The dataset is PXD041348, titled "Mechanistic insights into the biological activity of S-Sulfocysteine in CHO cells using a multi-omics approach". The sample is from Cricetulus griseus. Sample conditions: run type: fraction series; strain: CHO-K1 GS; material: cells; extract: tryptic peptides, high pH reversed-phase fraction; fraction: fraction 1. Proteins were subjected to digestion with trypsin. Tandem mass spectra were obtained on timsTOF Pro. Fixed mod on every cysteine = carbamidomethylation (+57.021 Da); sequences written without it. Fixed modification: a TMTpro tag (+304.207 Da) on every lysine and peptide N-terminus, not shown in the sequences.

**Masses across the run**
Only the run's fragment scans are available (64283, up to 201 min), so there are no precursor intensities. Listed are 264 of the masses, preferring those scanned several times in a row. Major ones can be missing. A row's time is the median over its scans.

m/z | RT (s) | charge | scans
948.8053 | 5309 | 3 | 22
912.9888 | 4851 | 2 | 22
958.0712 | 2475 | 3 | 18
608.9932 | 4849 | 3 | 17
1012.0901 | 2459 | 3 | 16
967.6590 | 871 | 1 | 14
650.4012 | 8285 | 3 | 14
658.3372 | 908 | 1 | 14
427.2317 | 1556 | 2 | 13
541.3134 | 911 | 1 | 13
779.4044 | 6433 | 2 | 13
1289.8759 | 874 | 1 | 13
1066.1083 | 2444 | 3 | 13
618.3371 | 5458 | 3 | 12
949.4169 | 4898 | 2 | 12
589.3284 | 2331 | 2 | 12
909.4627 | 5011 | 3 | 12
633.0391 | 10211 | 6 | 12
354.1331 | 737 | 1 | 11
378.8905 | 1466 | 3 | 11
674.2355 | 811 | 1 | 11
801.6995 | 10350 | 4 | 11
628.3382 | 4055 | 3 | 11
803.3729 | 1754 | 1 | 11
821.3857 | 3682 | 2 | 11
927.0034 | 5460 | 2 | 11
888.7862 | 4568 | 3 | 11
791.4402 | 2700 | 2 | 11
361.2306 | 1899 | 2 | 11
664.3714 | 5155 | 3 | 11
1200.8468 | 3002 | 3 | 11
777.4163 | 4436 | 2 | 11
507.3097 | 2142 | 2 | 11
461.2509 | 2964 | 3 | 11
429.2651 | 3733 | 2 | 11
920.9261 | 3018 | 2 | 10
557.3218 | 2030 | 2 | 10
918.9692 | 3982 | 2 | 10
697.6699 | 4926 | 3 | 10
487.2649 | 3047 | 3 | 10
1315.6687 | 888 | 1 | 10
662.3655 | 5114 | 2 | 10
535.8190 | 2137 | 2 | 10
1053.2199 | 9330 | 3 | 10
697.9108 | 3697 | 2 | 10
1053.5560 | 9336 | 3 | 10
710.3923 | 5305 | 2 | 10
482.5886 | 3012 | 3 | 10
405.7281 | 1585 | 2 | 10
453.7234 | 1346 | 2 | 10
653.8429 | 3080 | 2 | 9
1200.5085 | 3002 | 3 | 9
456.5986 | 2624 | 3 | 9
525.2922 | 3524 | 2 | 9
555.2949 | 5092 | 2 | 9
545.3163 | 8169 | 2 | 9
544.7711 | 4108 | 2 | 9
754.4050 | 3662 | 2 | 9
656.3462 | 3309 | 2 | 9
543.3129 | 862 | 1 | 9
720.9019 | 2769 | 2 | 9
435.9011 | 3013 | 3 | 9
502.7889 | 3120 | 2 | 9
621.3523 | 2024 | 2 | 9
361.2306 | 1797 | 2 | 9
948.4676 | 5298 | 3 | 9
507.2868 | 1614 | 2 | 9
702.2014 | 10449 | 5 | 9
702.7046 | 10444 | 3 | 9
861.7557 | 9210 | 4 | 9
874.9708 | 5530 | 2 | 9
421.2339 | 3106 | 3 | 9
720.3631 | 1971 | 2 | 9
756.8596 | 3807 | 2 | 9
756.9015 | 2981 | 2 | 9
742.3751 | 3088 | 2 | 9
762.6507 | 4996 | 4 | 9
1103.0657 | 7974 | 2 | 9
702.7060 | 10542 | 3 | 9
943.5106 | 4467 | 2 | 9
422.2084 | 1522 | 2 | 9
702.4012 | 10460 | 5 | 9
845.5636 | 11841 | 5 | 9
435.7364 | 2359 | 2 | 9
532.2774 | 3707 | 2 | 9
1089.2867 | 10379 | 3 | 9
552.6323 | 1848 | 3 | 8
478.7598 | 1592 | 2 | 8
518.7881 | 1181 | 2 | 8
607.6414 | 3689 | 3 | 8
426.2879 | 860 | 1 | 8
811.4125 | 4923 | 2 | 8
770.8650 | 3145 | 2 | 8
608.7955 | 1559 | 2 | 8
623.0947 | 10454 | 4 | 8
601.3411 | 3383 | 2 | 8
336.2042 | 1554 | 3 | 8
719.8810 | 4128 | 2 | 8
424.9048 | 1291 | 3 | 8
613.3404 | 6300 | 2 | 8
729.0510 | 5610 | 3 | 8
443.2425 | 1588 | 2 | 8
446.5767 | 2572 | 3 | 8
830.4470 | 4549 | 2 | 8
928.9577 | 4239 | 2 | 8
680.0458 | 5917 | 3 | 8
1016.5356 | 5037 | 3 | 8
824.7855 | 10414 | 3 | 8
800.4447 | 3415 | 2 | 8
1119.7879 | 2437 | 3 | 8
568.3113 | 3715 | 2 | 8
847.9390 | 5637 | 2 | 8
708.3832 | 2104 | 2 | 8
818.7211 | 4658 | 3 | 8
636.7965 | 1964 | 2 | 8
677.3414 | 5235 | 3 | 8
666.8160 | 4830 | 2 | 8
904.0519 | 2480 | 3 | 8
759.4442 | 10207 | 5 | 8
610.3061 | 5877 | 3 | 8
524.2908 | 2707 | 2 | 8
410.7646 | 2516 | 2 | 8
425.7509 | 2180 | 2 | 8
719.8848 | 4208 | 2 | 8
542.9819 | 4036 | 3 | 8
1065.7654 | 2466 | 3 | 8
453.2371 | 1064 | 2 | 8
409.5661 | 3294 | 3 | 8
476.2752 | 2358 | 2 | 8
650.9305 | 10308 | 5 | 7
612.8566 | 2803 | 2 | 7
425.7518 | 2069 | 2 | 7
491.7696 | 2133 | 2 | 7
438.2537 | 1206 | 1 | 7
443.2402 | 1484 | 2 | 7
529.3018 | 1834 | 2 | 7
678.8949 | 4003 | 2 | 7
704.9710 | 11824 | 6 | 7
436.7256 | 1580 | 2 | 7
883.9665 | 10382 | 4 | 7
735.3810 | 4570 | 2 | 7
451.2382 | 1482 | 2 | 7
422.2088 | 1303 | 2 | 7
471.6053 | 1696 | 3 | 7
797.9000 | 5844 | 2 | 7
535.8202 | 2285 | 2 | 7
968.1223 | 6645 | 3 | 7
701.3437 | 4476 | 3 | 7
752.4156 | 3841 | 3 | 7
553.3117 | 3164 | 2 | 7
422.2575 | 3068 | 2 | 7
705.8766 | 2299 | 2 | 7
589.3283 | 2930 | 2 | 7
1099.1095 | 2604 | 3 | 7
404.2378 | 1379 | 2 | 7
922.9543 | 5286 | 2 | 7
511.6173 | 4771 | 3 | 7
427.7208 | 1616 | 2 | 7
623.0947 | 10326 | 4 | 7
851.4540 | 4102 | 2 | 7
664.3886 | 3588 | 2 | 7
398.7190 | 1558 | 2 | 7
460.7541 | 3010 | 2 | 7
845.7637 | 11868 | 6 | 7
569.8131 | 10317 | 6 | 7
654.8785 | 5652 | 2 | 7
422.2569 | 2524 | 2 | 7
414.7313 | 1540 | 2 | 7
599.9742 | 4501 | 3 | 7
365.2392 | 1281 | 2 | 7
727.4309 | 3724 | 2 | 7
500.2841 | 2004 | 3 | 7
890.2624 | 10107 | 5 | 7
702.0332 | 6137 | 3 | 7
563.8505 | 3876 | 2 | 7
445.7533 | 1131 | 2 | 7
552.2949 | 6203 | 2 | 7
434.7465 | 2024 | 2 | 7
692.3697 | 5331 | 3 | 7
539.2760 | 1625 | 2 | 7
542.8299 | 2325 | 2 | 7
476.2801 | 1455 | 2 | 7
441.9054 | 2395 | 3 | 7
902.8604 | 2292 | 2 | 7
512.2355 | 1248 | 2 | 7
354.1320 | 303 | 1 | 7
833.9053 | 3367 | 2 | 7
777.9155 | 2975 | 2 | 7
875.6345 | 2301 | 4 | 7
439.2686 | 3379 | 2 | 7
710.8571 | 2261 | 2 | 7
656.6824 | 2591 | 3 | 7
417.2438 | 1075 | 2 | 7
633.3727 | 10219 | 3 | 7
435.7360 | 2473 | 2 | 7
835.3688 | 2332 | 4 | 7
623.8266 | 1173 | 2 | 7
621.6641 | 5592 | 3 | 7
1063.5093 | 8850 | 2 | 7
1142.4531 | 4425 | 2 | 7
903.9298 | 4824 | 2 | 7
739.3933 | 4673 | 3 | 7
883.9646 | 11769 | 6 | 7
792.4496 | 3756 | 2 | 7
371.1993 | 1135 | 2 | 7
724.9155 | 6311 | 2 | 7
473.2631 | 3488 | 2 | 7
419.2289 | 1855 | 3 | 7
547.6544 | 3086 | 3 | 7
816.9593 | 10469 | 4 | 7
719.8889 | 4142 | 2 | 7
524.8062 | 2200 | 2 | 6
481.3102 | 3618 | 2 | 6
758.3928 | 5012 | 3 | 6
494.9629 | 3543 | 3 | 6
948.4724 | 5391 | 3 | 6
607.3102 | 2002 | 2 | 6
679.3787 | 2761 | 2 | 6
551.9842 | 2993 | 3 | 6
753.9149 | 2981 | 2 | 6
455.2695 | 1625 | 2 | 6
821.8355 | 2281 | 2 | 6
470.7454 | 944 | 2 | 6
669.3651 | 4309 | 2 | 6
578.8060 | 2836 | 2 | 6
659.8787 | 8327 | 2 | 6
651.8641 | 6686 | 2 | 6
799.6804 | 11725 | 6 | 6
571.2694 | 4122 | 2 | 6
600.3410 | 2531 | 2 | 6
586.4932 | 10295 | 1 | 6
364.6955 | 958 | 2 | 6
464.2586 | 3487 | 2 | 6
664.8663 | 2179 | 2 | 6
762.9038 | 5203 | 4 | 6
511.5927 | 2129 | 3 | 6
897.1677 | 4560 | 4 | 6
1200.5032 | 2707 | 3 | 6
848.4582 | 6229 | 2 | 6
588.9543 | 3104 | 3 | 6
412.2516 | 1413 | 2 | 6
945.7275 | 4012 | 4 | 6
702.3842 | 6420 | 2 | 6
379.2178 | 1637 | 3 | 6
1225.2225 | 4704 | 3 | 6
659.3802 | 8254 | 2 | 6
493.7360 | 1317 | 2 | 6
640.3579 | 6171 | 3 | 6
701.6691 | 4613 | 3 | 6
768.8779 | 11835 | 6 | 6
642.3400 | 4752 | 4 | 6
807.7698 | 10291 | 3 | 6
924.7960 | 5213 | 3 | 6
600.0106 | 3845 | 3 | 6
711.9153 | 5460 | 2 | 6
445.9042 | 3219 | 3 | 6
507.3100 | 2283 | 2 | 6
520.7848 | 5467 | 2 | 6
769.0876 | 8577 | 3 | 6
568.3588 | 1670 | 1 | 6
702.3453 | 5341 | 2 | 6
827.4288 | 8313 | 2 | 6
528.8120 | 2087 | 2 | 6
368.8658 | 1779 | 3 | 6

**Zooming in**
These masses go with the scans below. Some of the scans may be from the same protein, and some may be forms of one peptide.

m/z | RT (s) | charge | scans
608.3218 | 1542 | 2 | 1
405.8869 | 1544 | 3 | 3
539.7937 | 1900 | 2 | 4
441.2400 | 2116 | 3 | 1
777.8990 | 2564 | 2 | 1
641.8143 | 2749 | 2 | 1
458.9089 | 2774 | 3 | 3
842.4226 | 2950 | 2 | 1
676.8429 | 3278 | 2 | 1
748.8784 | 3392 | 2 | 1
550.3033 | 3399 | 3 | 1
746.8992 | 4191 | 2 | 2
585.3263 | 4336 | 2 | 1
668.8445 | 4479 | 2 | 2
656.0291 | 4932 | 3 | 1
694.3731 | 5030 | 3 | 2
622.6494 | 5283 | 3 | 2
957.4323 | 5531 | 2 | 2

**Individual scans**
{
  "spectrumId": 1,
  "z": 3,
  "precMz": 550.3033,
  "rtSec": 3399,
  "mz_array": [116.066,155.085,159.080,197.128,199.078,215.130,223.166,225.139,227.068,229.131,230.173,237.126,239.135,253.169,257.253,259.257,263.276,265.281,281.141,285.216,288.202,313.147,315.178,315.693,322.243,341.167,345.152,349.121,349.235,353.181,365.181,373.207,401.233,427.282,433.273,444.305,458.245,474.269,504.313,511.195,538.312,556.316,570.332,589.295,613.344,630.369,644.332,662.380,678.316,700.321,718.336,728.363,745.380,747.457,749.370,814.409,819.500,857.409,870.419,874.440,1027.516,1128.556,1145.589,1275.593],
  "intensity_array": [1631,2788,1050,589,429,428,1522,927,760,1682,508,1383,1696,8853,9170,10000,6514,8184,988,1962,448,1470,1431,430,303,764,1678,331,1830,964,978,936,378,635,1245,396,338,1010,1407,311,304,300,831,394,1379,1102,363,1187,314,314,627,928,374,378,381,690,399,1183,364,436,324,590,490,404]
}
Assigned peaks: 315.693 y5^2 | 373.207 y6^2 | 427.282 y3-NH3 | 433.273 b1 | 444.305 y3 | 504.313 b2 | 556.316 y4-NH3 | 613.344 y5-NH3 | 630.369 y5 | 662.380 b4 | 728.363 y6-NH3 | 857.409 y7-NH3 | 874.440 y7 | 1027.516 y9-NH3 | 1128.556 y10-NH3 | 1145.589 y10
Top hit: QATGIEDGELRR
ID confidence: 90%
Protein: Cullin-4B (Cul4b, A0A9J7GQA2)

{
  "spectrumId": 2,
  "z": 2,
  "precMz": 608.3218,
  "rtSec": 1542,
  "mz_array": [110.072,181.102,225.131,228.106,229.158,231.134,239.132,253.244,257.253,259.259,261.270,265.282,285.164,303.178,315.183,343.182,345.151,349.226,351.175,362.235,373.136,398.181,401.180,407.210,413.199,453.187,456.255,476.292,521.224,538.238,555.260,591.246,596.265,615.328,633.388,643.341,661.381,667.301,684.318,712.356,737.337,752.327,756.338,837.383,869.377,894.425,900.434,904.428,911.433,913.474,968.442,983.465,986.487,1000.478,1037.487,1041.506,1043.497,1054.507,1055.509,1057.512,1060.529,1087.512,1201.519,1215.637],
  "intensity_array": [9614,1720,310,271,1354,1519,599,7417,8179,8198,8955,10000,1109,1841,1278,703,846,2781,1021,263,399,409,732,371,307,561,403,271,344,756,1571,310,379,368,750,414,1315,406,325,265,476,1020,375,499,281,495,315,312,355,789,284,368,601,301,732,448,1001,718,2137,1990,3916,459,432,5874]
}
Assigned peaks: 110.072 immonium H | 303.178 y2 | 362.235 b1 | 401.180 y3-NH3 | 538.238 y4-NH3 | 555.260 y4 | 633.388 a4 | 661.381 b4 | 684.318 y5 | 837.383 y7-NH3 | 913.474 b6 | 1215.637 precursor
Top hit: GLGEHDQR
ID confidence: 95%
Protein: alpha-mannosidase (I79_003606, G3H0F1)

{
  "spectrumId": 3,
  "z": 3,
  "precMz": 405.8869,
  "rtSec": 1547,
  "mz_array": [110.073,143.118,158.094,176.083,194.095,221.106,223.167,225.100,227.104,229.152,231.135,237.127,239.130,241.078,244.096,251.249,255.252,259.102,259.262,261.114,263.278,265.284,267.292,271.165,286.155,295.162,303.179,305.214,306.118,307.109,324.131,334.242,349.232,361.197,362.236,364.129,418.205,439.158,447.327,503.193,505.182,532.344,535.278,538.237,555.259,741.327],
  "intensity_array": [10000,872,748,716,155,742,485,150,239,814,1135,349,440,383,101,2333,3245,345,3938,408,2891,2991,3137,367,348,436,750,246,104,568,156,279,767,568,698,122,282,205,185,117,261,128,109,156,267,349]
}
Same neutral mass as scan 2, in a different charge state and at about the same time. Shared peaks include that scan's b1, y2 and y4.
Assigned peaks: 110.073 immonium H | 158.094 y1-NH3 | 286.155 y2-NH3 | 303.179 y2 | 305.214 whole tag | 306.118 int. GEH-H2O | 324.131 int. GEH | 334.242 a1 | 362.236 b1 | 418.205 y3 | 439.158 int. GEHD | 447.327 a2 | 532.344 b3 | 538.237 y4-NH3 | 555.259 y4 | 741.327 y6
Top hit: GLGEHDQR
ID confidence: 99%
Protein: alpha-mannosidase (I79_003606, G3H0F1)

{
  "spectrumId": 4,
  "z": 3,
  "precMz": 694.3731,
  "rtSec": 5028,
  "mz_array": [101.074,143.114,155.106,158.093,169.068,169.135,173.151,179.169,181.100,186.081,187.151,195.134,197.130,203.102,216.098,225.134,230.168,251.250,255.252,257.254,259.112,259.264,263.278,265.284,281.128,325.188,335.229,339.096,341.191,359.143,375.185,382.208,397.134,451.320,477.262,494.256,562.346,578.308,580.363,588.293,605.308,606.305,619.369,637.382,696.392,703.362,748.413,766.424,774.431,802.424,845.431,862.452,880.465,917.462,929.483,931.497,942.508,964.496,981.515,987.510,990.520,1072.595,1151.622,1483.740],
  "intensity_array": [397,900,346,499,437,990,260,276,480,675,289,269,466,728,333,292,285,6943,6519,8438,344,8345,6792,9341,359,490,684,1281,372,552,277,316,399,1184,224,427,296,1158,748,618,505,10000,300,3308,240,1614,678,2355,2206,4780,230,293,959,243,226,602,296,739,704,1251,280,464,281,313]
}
Assigned peaks: 325.188 int. PVQ | 382.208 int. PVQG | 451.320 y1 | 477.262 b2 | 562.346 y2-H2O | 578.308 a3 | 580.363 y2 | 588.293 b3-H2O | 606.305 b3 | 619.369 y3-H2O | 637.382 y3 | 703.362 b4 | 748.413 y4-H2O | 766.424 y4 | 774.431 a5 | 802.424 b5 | 862.452 y5-H2O | 880.465 y5 | 964.496 y6-NH3 | 981.515 y6 | 987.510 b7 | 1151.622 y8 | 1483.740 b12-H2O
Top hit: DGEPVQGLTNEGEK
ID confidence: 99%
Protein: alpha-mannosidase (I79_003606, G3H0F1)

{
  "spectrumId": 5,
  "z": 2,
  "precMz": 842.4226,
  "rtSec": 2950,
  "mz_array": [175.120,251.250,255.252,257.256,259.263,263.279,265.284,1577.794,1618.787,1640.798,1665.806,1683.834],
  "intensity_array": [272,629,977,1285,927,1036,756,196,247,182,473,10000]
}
Assigned peaks: 175.120 y1 | 1683.834 precursor
Top hit: ETVEEQASTTER
ID confidence: 60%
Protein: Cullin-4B (Cul4b, A0A9J7GQA2), if the peptide is right

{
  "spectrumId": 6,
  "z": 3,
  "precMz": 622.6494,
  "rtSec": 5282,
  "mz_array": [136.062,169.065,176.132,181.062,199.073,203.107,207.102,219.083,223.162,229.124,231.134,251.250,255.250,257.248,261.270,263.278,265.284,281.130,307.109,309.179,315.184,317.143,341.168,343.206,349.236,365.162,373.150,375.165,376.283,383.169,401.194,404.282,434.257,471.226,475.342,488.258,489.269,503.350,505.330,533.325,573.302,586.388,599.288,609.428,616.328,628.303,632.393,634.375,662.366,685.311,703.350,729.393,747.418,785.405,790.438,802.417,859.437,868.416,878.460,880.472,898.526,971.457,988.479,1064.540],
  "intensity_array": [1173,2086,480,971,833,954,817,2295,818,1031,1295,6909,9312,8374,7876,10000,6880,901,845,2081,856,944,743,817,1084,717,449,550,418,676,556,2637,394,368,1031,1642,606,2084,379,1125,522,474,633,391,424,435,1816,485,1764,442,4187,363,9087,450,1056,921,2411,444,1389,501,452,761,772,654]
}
Assigned peaks: 376.283 a1 | 404.282 b1 | 471.226 y4-NH3 | 488.258 y4 | 503.350 b2 | 599.288 y5-NH3 | 632.393 b3 | 703.350 y6 | 747.418 b4 | 802.417 y7 | 859.437 y8 | 878.460 b5 | 971.457 y9-NH3 | 988.479 y9
Top hit: VVEDMEGVSQANQR
ID confidence: 99%
Protein: WD and tetratricopeptide repeats protein 1 (Wdtc1, G3HYP0)

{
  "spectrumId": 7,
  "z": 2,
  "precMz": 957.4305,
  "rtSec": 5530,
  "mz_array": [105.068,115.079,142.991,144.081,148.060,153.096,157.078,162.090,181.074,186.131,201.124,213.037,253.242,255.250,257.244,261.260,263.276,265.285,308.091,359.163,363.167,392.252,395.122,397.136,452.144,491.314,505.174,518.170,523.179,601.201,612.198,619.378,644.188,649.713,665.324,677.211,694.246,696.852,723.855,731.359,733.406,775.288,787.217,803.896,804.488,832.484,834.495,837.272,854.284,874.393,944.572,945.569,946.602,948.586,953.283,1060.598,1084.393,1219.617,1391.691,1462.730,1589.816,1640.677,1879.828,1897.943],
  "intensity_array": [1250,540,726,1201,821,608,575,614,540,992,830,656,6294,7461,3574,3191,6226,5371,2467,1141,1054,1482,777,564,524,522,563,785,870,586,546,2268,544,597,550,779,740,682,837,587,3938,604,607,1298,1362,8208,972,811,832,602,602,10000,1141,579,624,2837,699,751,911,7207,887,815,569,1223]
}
Assigned peaks: no assignments
Top hit: no peptide assigned

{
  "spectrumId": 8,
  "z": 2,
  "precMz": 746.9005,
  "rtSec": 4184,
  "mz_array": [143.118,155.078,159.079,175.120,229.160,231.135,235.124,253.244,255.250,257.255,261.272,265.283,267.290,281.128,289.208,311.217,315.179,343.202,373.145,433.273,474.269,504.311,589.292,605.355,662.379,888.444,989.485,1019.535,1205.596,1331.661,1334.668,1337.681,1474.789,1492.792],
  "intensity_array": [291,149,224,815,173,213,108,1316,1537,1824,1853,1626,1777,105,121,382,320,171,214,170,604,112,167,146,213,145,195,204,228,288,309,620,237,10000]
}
Compared with scan 1, the neutral mass is about 156.10 Da lighter. Shared peaks include that scan's b1, b2 and b4. Shifted by that mass: scan 1's y5 to 474.269 (y4 here), y10 to 989.485 (y9 here).
Assigned peaks: 175.120 y1 | 433.273 b1 | 474.269 y4 | 504.311 b2 | 589.292 y5 | 605.355 b3 | 662.379 b4 | 888.444 y8 | 989.485 y9 | 1019.535 b7 | 1205.596 b9 | 1492.792 precursor
Top hit: QATGIEDGELR
ID confidence: 90%
Protein: Cullin-4B (Cul4b, A0A9J7GQA2)

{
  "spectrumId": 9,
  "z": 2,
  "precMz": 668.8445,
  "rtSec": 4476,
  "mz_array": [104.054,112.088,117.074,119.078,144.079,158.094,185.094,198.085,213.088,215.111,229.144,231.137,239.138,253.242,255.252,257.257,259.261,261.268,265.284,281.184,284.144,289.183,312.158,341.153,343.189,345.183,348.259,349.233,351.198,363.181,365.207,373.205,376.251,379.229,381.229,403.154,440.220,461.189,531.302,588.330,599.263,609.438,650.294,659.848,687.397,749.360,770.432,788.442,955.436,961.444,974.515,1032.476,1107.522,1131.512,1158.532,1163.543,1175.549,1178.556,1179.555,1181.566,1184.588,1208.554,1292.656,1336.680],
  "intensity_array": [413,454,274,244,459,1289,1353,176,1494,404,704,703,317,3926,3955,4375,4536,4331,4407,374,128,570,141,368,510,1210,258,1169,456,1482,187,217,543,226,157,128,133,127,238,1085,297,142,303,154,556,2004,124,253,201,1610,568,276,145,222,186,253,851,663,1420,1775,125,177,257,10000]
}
Assigned peaks: 104.054 immonium M | 112.088 immonium R-NH3 | 158.094 y1-NH3 | 215.111 y2-NH3 | 348.259 a1 | 363.181 y3 | 376.251 b1 | 461.189 y4-NH3 | 588.330 b3 | 650.294 y6 | 659.848 precursor-H2O^2 | 687.397 b4 | 749.360 y7 | 770.432 b5-H2O | 788.442 b5 | 961.444 y9 | 974.515 b7 | 1336.680 precursor
Top hit: APDVTADMGR
ID confidence: 99%
Protein: alpha-mannosidase (I79_003606, G3H0F1)

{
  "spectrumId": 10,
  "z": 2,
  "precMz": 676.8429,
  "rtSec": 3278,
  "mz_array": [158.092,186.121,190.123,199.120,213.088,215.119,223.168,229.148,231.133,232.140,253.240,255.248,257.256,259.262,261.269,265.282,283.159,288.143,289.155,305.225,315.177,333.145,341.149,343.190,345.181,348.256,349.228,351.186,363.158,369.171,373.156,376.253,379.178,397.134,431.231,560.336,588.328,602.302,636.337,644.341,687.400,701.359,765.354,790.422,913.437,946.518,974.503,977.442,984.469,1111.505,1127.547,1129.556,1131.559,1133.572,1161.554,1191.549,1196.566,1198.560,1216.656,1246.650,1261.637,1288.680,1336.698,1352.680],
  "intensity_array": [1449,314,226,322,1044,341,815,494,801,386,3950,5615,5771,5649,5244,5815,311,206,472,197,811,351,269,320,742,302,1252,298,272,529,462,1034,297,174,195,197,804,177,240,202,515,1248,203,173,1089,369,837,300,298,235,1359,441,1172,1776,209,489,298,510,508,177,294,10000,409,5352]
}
Against scan 9, this peptide measures about 16.00 Da heavier. Shared peaks include that scan's b1, b3, b4 and b7. Shifted by that mass: that scan's y3 to 379.178, y7 to 765.354, y9 to 977.442.
Assigned peaks: 158.092 y1-NH3 | 232.140 y2 | 315.177 y3-CH4SO | 348.256 a1 | 376.253 b1 | 379.178 y3 | 560.336 a3 | 588.328 b3 | 687.400 b4 | 701.359 y7-CH4SO | 765.354 y7 | 913.437 y9-CH4SO | 946.518 a7 | 974.503 b7 | 977.442 y9 | 1352.680 precursor
Top hit: APDVTADM[Oxidation]GR
ID confidence: 90%
Protein: alpha-mannosidase (I79_003606, G3H0F1)

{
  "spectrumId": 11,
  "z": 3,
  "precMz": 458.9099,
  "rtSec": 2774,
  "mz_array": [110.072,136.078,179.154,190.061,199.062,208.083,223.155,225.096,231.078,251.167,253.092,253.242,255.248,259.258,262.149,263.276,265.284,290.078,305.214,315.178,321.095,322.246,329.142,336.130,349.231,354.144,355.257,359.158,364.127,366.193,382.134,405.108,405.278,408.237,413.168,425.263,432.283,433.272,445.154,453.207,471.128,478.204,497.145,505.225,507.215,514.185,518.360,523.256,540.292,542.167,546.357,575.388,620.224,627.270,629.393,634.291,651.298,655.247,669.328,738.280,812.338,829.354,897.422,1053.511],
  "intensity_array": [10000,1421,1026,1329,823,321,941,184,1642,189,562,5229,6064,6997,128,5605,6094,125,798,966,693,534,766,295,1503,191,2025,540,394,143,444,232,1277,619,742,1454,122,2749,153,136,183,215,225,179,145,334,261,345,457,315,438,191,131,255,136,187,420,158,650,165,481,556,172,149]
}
Assigned peaks: 110.072 immonium H | 305.214 whole tag | 364.127 int. EDH-H2O | 382.134 int. EDH | 405.108 int. CED | 405.278 a1 | 408.237 y3-NH3 | 425.263 y3 | 433.272 b1 | 518.360 a2 | 523.256 y4-NH3 | 540.292 y4 | 542.167 int. CEDH | 546.357 b2 | 669.328 y5 | 812.338 y6-NH3 | 829.354 y6
Top hit: QICEDHIR
ID confidence: 99%
Protein: Cullin-4B (Cul4b, A0A9J7GQA2)

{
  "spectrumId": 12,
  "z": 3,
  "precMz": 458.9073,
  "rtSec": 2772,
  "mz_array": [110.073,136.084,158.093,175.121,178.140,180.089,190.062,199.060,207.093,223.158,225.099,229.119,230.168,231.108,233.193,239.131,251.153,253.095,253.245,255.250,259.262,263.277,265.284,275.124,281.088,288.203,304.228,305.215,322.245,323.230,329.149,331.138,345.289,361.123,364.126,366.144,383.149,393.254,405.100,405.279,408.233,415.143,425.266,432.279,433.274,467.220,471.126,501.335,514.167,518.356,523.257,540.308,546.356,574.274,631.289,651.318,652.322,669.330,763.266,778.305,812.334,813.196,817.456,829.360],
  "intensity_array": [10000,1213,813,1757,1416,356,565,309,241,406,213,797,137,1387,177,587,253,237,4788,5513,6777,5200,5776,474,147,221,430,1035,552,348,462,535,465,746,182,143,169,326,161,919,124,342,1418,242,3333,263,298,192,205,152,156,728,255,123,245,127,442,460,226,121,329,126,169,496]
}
Same precursor as scan 11 and at about the same time. Recurring here: that scan's b1, b2, y3, y5 and y6.
Assigned peaks: 110.073 immonium H | 158.093 y1-NH3 | 175.121 y1 | 288.203 y2 | 305.215 whole tag | 405.279 a1 | 408.233 y3-NH3 | 425.266 y3 | 433.274 b1 | 518.356 a2 | 523.257 y4-NH3 | 546.356 b2 | 651.318 y5-H2O | 669.330 y5 | 812.334 y6-NH3 | 829.360 y6
Top hit: QICEDHIR
ID confidence: 99%
Protein: Cullin-4B (Cul4b, A0A9J7GQA2)

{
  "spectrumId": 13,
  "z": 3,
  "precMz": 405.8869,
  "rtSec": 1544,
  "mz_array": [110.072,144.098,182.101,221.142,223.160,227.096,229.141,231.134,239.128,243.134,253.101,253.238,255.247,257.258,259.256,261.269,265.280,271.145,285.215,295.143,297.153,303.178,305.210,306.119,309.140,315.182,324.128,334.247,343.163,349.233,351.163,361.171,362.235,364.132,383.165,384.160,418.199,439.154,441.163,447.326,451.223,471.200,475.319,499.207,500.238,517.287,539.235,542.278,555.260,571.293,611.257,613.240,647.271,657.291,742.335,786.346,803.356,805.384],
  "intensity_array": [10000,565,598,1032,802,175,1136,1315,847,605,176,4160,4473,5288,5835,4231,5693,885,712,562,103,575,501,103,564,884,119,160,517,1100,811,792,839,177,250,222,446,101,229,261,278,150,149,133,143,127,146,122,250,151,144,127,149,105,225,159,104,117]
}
Same precursor as scan 3 and at about the same time. Recurring here: that scan's b1, y2, y3 and y4.
Assigned peaks: 110.072 immonium H | 303.178 y2 | 306.119 int. GEH-H2O | 324.128 int. GEH | 334.247 a1 | 362.235 b1 | 418.199 y3 | 439.154 int. GEHD | 447.326 a2 | 475.319 b2 | 555.260 y4
Top hit: GLGEHDQR
ID confidence: 95%
Protein: alpha-mannosidase (I79_003606, G3H0F1)

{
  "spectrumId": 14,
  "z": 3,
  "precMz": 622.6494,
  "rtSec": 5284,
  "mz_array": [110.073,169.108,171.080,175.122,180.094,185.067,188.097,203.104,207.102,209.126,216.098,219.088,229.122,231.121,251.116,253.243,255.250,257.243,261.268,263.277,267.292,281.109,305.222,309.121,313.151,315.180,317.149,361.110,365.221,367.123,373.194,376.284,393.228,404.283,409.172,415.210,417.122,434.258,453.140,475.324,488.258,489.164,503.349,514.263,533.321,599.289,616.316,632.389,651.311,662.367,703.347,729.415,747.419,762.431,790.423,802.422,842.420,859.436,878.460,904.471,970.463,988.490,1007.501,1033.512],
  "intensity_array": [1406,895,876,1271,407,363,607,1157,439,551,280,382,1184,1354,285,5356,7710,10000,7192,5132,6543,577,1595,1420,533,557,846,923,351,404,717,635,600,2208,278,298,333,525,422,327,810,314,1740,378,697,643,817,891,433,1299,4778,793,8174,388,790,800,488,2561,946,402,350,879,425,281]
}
The same precursor as scan 6 and at about the same time. The peaks in common include that scan's b3, b4, b5, y4, y6, y7, y8 and y9.
Assigned peaks: 175.122 y1 | 376.284 a1 | 404.283 b1 | 488.258 y4 | 503.349 b2 | 599.289 y5-NH3 | 616.316 y5 | 632.389 b3 | 703.347 y6 | 729.415 b4-H2O | 747.419 b4 | 802.422 y7 | 842.420 y8-NH3 | 859.436 y8 | 878.460 b5 | 970.463 y9-H2O | 988.490 y9 | 1007.501 b6
Top hit: VVEDMEGVSQANQR
ID confidence: 99%
Protein: WD and tetratricopeptide repeats protein 1 (Wdtc1, G3HYP0)

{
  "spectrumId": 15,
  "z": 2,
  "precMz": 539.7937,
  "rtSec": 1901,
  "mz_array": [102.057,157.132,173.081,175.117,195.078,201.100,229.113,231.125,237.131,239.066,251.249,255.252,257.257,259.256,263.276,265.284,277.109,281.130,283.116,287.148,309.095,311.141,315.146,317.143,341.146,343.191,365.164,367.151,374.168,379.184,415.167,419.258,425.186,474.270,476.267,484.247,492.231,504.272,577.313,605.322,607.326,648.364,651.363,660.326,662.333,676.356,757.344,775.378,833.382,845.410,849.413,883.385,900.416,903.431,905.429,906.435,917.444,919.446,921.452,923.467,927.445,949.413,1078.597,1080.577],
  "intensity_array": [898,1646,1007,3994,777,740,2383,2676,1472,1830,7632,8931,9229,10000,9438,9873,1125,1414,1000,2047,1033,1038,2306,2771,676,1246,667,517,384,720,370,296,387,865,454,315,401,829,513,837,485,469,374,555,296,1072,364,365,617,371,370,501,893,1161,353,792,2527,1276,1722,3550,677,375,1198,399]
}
Assigned peaks: no assignments
Top hit: unidentified

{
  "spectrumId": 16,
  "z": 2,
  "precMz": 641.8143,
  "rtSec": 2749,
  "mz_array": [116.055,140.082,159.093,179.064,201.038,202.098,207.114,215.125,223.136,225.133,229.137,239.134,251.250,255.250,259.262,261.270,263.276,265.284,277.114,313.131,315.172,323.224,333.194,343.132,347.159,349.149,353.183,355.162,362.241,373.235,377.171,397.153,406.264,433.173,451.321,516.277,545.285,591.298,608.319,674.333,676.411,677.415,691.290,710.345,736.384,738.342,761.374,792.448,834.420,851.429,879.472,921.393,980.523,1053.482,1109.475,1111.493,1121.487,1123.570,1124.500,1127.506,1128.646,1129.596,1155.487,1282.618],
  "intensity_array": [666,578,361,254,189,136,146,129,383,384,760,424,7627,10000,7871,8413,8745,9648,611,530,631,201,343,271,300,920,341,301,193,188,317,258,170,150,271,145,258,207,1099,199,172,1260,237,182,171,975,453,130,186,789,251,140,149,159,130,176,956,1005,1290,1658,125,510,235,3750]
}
Assigned peaks: 362.241 b1 | 545.285 y4 | 591.298 b3-H2O | 674.333 y5 | 710.345 a4 | 738.342 b4 | 761.374 y6 | 851.429 b5 | 921.393 y7 | 1282.618 precursor
Top hit: GCSEICPR
ID confidence: 90%
Protein: Lymphocyte antigen 6E-like protein (H671_2g7139, A0A061IIT9)

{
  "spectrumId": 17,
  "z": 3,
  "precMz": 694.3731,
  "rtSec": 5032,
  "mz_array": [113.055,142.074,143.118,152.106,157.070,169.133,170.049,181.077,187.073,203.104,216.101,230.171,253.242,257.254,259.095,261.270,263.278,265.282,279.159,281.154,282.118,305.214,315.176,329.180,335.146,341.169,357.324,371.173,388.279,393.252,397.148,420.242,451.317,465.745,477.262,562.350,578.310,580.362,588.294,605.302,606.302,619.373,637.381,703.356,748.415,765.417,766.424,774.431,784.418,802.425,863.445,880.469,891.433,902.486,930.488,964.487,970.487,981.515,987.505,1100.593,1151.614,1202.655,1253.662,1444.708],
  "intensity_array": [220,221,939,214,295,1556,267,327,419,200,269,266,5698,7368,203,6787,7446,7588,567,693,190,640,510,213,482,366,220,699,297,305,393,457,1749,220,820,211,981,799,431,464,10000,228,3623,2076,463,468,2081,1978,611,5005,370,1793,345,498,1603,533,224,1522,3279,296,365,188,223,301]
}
The same precursor as scan 4 and at about the same time. The peaks in common include that scan's b7, y1, y2, y3, y4, y5, y6 and y8.
Assigned peaks: 187.073 int. GE | 305.214 whole tag | 329.180 int. LTN | 420.242 b1 | 451.317 y1 | 477.262 b2 | 562.350 y2-H2O | 578.310 a3 | 580.362 y2 | 588.294 b3-H2O | 606.302 b3 | 619.373 y3-H2O | 637.381 y3 | 703.356 b4 | 748.415 y4-H2O | 766.424 y4 | 774.431 a5 | 784.418 b5-H2O | 802.425 b5 | 863.445 y5-NH3 | 880.469 y5 | 902.486 a6 | 930.488 b6 | 964.487 y6-NH3 | 970.487 b7-NH3 | 981.515 y6 | 987.505 b7 | 1100.593 b8 | 1151.614 y8 | 1444.708 b11
Top hit: DGEPVQGLTNEGEK
ID confidence: 99%
Protein: alpha-mannosidase (I79_003606, G3H0F1)

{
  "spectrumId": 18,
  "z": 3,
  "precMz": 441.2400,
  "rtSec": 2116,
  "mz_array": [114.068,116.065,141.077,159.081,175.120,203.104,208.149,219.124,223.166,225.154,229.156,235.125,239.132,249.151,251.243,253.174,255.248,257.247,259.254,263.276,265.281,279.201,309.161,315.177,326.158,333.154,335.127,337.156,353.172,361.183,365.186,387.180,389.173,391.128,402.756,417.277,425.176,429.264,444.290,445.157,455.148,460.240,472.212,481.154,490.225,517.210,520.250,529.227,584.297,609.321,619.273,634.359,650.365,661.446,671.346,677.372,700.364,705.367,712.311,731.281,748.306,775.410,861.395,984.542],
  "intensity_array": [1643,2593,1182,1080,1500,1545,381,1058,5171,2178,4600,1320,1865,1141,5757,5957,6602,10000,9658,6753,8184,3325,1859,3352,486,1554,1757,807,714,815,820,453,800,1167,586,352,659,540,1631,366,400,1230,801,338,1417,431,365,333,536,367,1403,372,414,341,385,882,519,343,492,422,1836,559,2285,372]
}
Assigned peaks: 175.120 y1 | 361.183 y3 | 472.212 y4-H2O | 490.225 y4 | 619.273 y5 | 731.281 y6-NH3 | 748.306 y6 | 861.395 y7
Top hit: RLEEEADR
ID confidence: 90%
Protein: Cullin-4B (Cul4b, A0A9J7GQA2)

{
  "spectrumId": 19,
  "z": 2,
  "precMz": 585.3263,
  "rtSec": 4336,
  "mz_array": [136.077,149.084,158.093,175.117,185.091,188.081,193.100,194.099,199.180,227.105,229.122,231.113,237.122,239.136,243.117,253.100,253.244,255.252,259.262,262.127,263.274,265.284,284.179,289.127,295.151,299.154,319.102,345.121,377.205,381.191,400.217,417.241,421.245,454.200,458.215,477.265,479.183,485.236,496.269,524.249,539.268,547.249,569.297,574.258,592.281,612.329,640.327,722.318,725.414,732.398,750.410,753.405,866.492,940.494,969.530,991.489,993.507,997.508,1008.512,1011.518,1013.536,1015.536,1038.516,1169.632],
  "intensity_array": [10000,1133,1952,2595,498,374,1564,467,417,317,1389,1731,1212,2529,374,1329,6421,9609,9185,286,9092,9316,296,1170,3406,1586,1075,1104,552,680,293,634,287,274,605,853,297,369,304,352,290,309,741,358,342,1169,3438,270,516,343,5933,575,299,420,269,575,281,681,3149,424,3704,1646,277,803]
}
Assigned peaks: 136.077 immonium Y | 158.093 y1-NH3 | 175.117 y1 | 400.217 y3-NH3 | 417.241 y3 | 477.265 b2 | 612.329 a3 | 640.327 b3 | 725.414 a4 | 732.398 y6-H2O | 750.410 y6 | 753.405 b4 | 866.492 b5
Top hit: DGYIIER
ID confidence: 99%
Protein: ATP-binding cassette sub-family B member 6 (Abcb6, A0A8C2MSI1)

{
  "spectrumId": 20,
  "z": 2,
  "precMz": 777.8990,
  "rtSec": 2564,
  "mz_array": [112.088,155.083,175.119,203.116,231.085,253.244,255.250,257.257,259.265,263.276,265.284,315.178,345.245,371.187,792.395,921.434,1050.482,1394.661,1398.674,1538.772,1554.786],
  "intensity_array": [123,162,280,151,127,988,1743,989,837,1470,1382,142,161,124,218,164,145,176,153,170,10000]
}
Assigned peaks: 112.088 immonium R-NH3 | 175.119 y1 | 792.395 y7 | 921.434 y8 | 1050.482 y9 | 1554.786 precursor
Top hit: TVEEQASTTER
ID confidence: 90%
Protein: Cullin-4B (Cul4b, A0A9J7GQA2)

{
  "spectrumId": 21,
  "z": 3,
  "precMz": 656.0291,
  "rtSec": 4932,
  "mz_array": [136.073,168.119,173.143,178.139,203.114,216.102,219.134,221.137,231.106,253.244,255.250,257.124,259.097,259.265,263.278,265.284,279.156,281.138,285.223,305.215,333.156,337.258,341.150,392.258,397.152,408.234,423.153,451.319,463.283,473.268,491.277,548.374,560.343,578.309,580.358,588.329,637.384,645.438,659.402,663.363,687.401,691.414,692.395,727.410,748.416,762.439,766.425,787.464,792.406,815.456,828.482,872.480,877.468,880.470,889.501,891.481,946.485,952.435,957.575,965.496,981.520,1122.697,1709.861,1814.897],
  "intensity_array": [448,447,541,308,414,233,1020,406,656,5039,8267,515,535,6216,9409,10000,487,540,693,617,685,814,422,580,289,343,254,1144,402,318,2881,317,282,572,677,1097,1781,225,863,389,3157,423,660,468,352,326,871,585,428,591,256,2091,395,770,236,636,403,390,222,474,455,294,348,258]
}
Against scan 4, the neutral mass is about 115.03 Da lighter. Recurring here: scan 4's y1, y2, y3, y4, y5 and y6. Moved by the same mass: that scan's b3 to 491.277 (b2 here), b4 to 588.329 (b3 here), b5 to 687.401 (b4 here), b7 to 872.480 (b6 here).
Assigned peaks: 305.215 whole tag | 451.319 y1 | 463.283 a2 | 473.268 b2-H2O | 491.277 b2 | 560.343 a3 | 580.358 y2 | 588.329 b3 | 637.384 y3 | 659.402 a4 | 687.401 b4 | 748.416 y4-H2O | 766.425 y4 | 787.464 a5 | 815.456 b5 | 872.480 b6 | 880.470 y5 | 981.520 y6
Top hit: GEPVQGLTNEGEK
ID confidence: 99%
Protein: alpha-mannosidase (I79_003606, G3H0F1)

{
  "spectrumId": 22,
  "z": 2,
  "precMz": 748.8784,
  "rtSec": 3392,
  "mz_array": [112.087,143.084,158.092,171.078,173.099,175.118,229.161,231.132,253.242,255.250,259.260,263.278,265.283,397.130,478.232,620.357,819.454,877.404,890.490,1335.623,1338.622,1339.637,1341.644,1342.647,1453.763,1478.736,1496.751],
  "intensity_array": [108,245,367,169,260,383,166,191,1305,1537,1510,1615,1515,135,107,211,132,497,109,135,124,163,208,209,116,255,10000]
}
Assigned peaks: 112.087 immonium R-NH3 | 158.092 y1-NH3 | 175.118 y1 | 478.232 y4 | 620.357 b3 | 819.454 b6 | 877.404 y9 | 890.490 b7 | 1496.751 precursor
Top hit: SLDGAAAESTDR
ID confidence: 90%
Protein: a variant or close relative of Protein 4.1 (Epb41, A0A9J7K2X7)

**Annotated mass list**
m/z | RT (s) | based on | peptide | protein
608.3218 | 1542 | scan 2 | GLGEHDQR | alpha-mannosidase (G3H0F1)
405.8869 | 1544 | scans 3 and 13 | GLGEHDQR | alpha-mannosidase (G3H0F1)
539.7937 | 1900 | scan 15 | not assigned | -
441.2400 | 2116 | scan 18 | RLEEEADR | Cul4b
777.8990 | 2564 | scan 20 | TVEEQASTTER | Cul4b
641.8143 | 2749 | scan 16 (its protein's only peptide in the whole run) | GCSEICPR | Lymphocyte antigen 6E-like protein (A0A061IIT9) (rests on one peptide)
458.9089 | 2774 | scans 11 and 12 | QICEDHIR | Cul4b
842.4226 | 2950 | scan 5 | ETVEEQASTTER (uncertain) | Cul4b, if the peptide is right
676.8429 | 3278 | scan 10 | APDVTADM[Oxidation]GR | alpha-mannosidase (G3H0F1)
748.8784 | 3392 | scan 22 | SLDGAAAESTDR | a variant or close relative of Epb41
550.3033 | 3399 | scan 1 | QATGIEDGELRR | Cul4b
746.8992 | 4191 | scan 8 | QATGIEDGELR | Cul4b
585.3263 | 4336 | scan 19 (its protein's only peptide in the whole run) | DGYIIER | Abcb6 (rests on one peptide)
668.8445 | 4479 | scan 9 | APDVTADMGR | alpha-mannosidase (G3H0F1)
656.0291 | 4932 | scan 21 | GEPVQGLTNEGEK | alpha-mannosidase (G3H0F1)
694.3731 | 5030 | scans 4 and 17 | DGEPVQGLTNEGEK | alpha-mannosidase (G3H0F1)
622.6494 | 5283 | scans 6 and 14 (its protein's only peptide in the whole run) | VVEDMEGVSQANQR | Wdtc1 (rests on one peptide)
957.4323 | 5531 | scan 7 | not assigned | -

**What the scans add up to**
- Scans 1, 8, 11, 12, 18 and 20: 5 peptides of Cullin-4B (Cul4b, A0A9J7GQA2). These scans cover residues 261-268, 419-426, 768-779 and 830-840 of its 912 residues. Scan 5 may belong here too.
- Scans 2, 3, 4, 9, 10, 13, 17 and 21: 4 peptides of alpha-mannosidase (I79_003606, G3H0F1). These scans cover residues 138-151, 227-234 and 918-927 of its 1093 residues.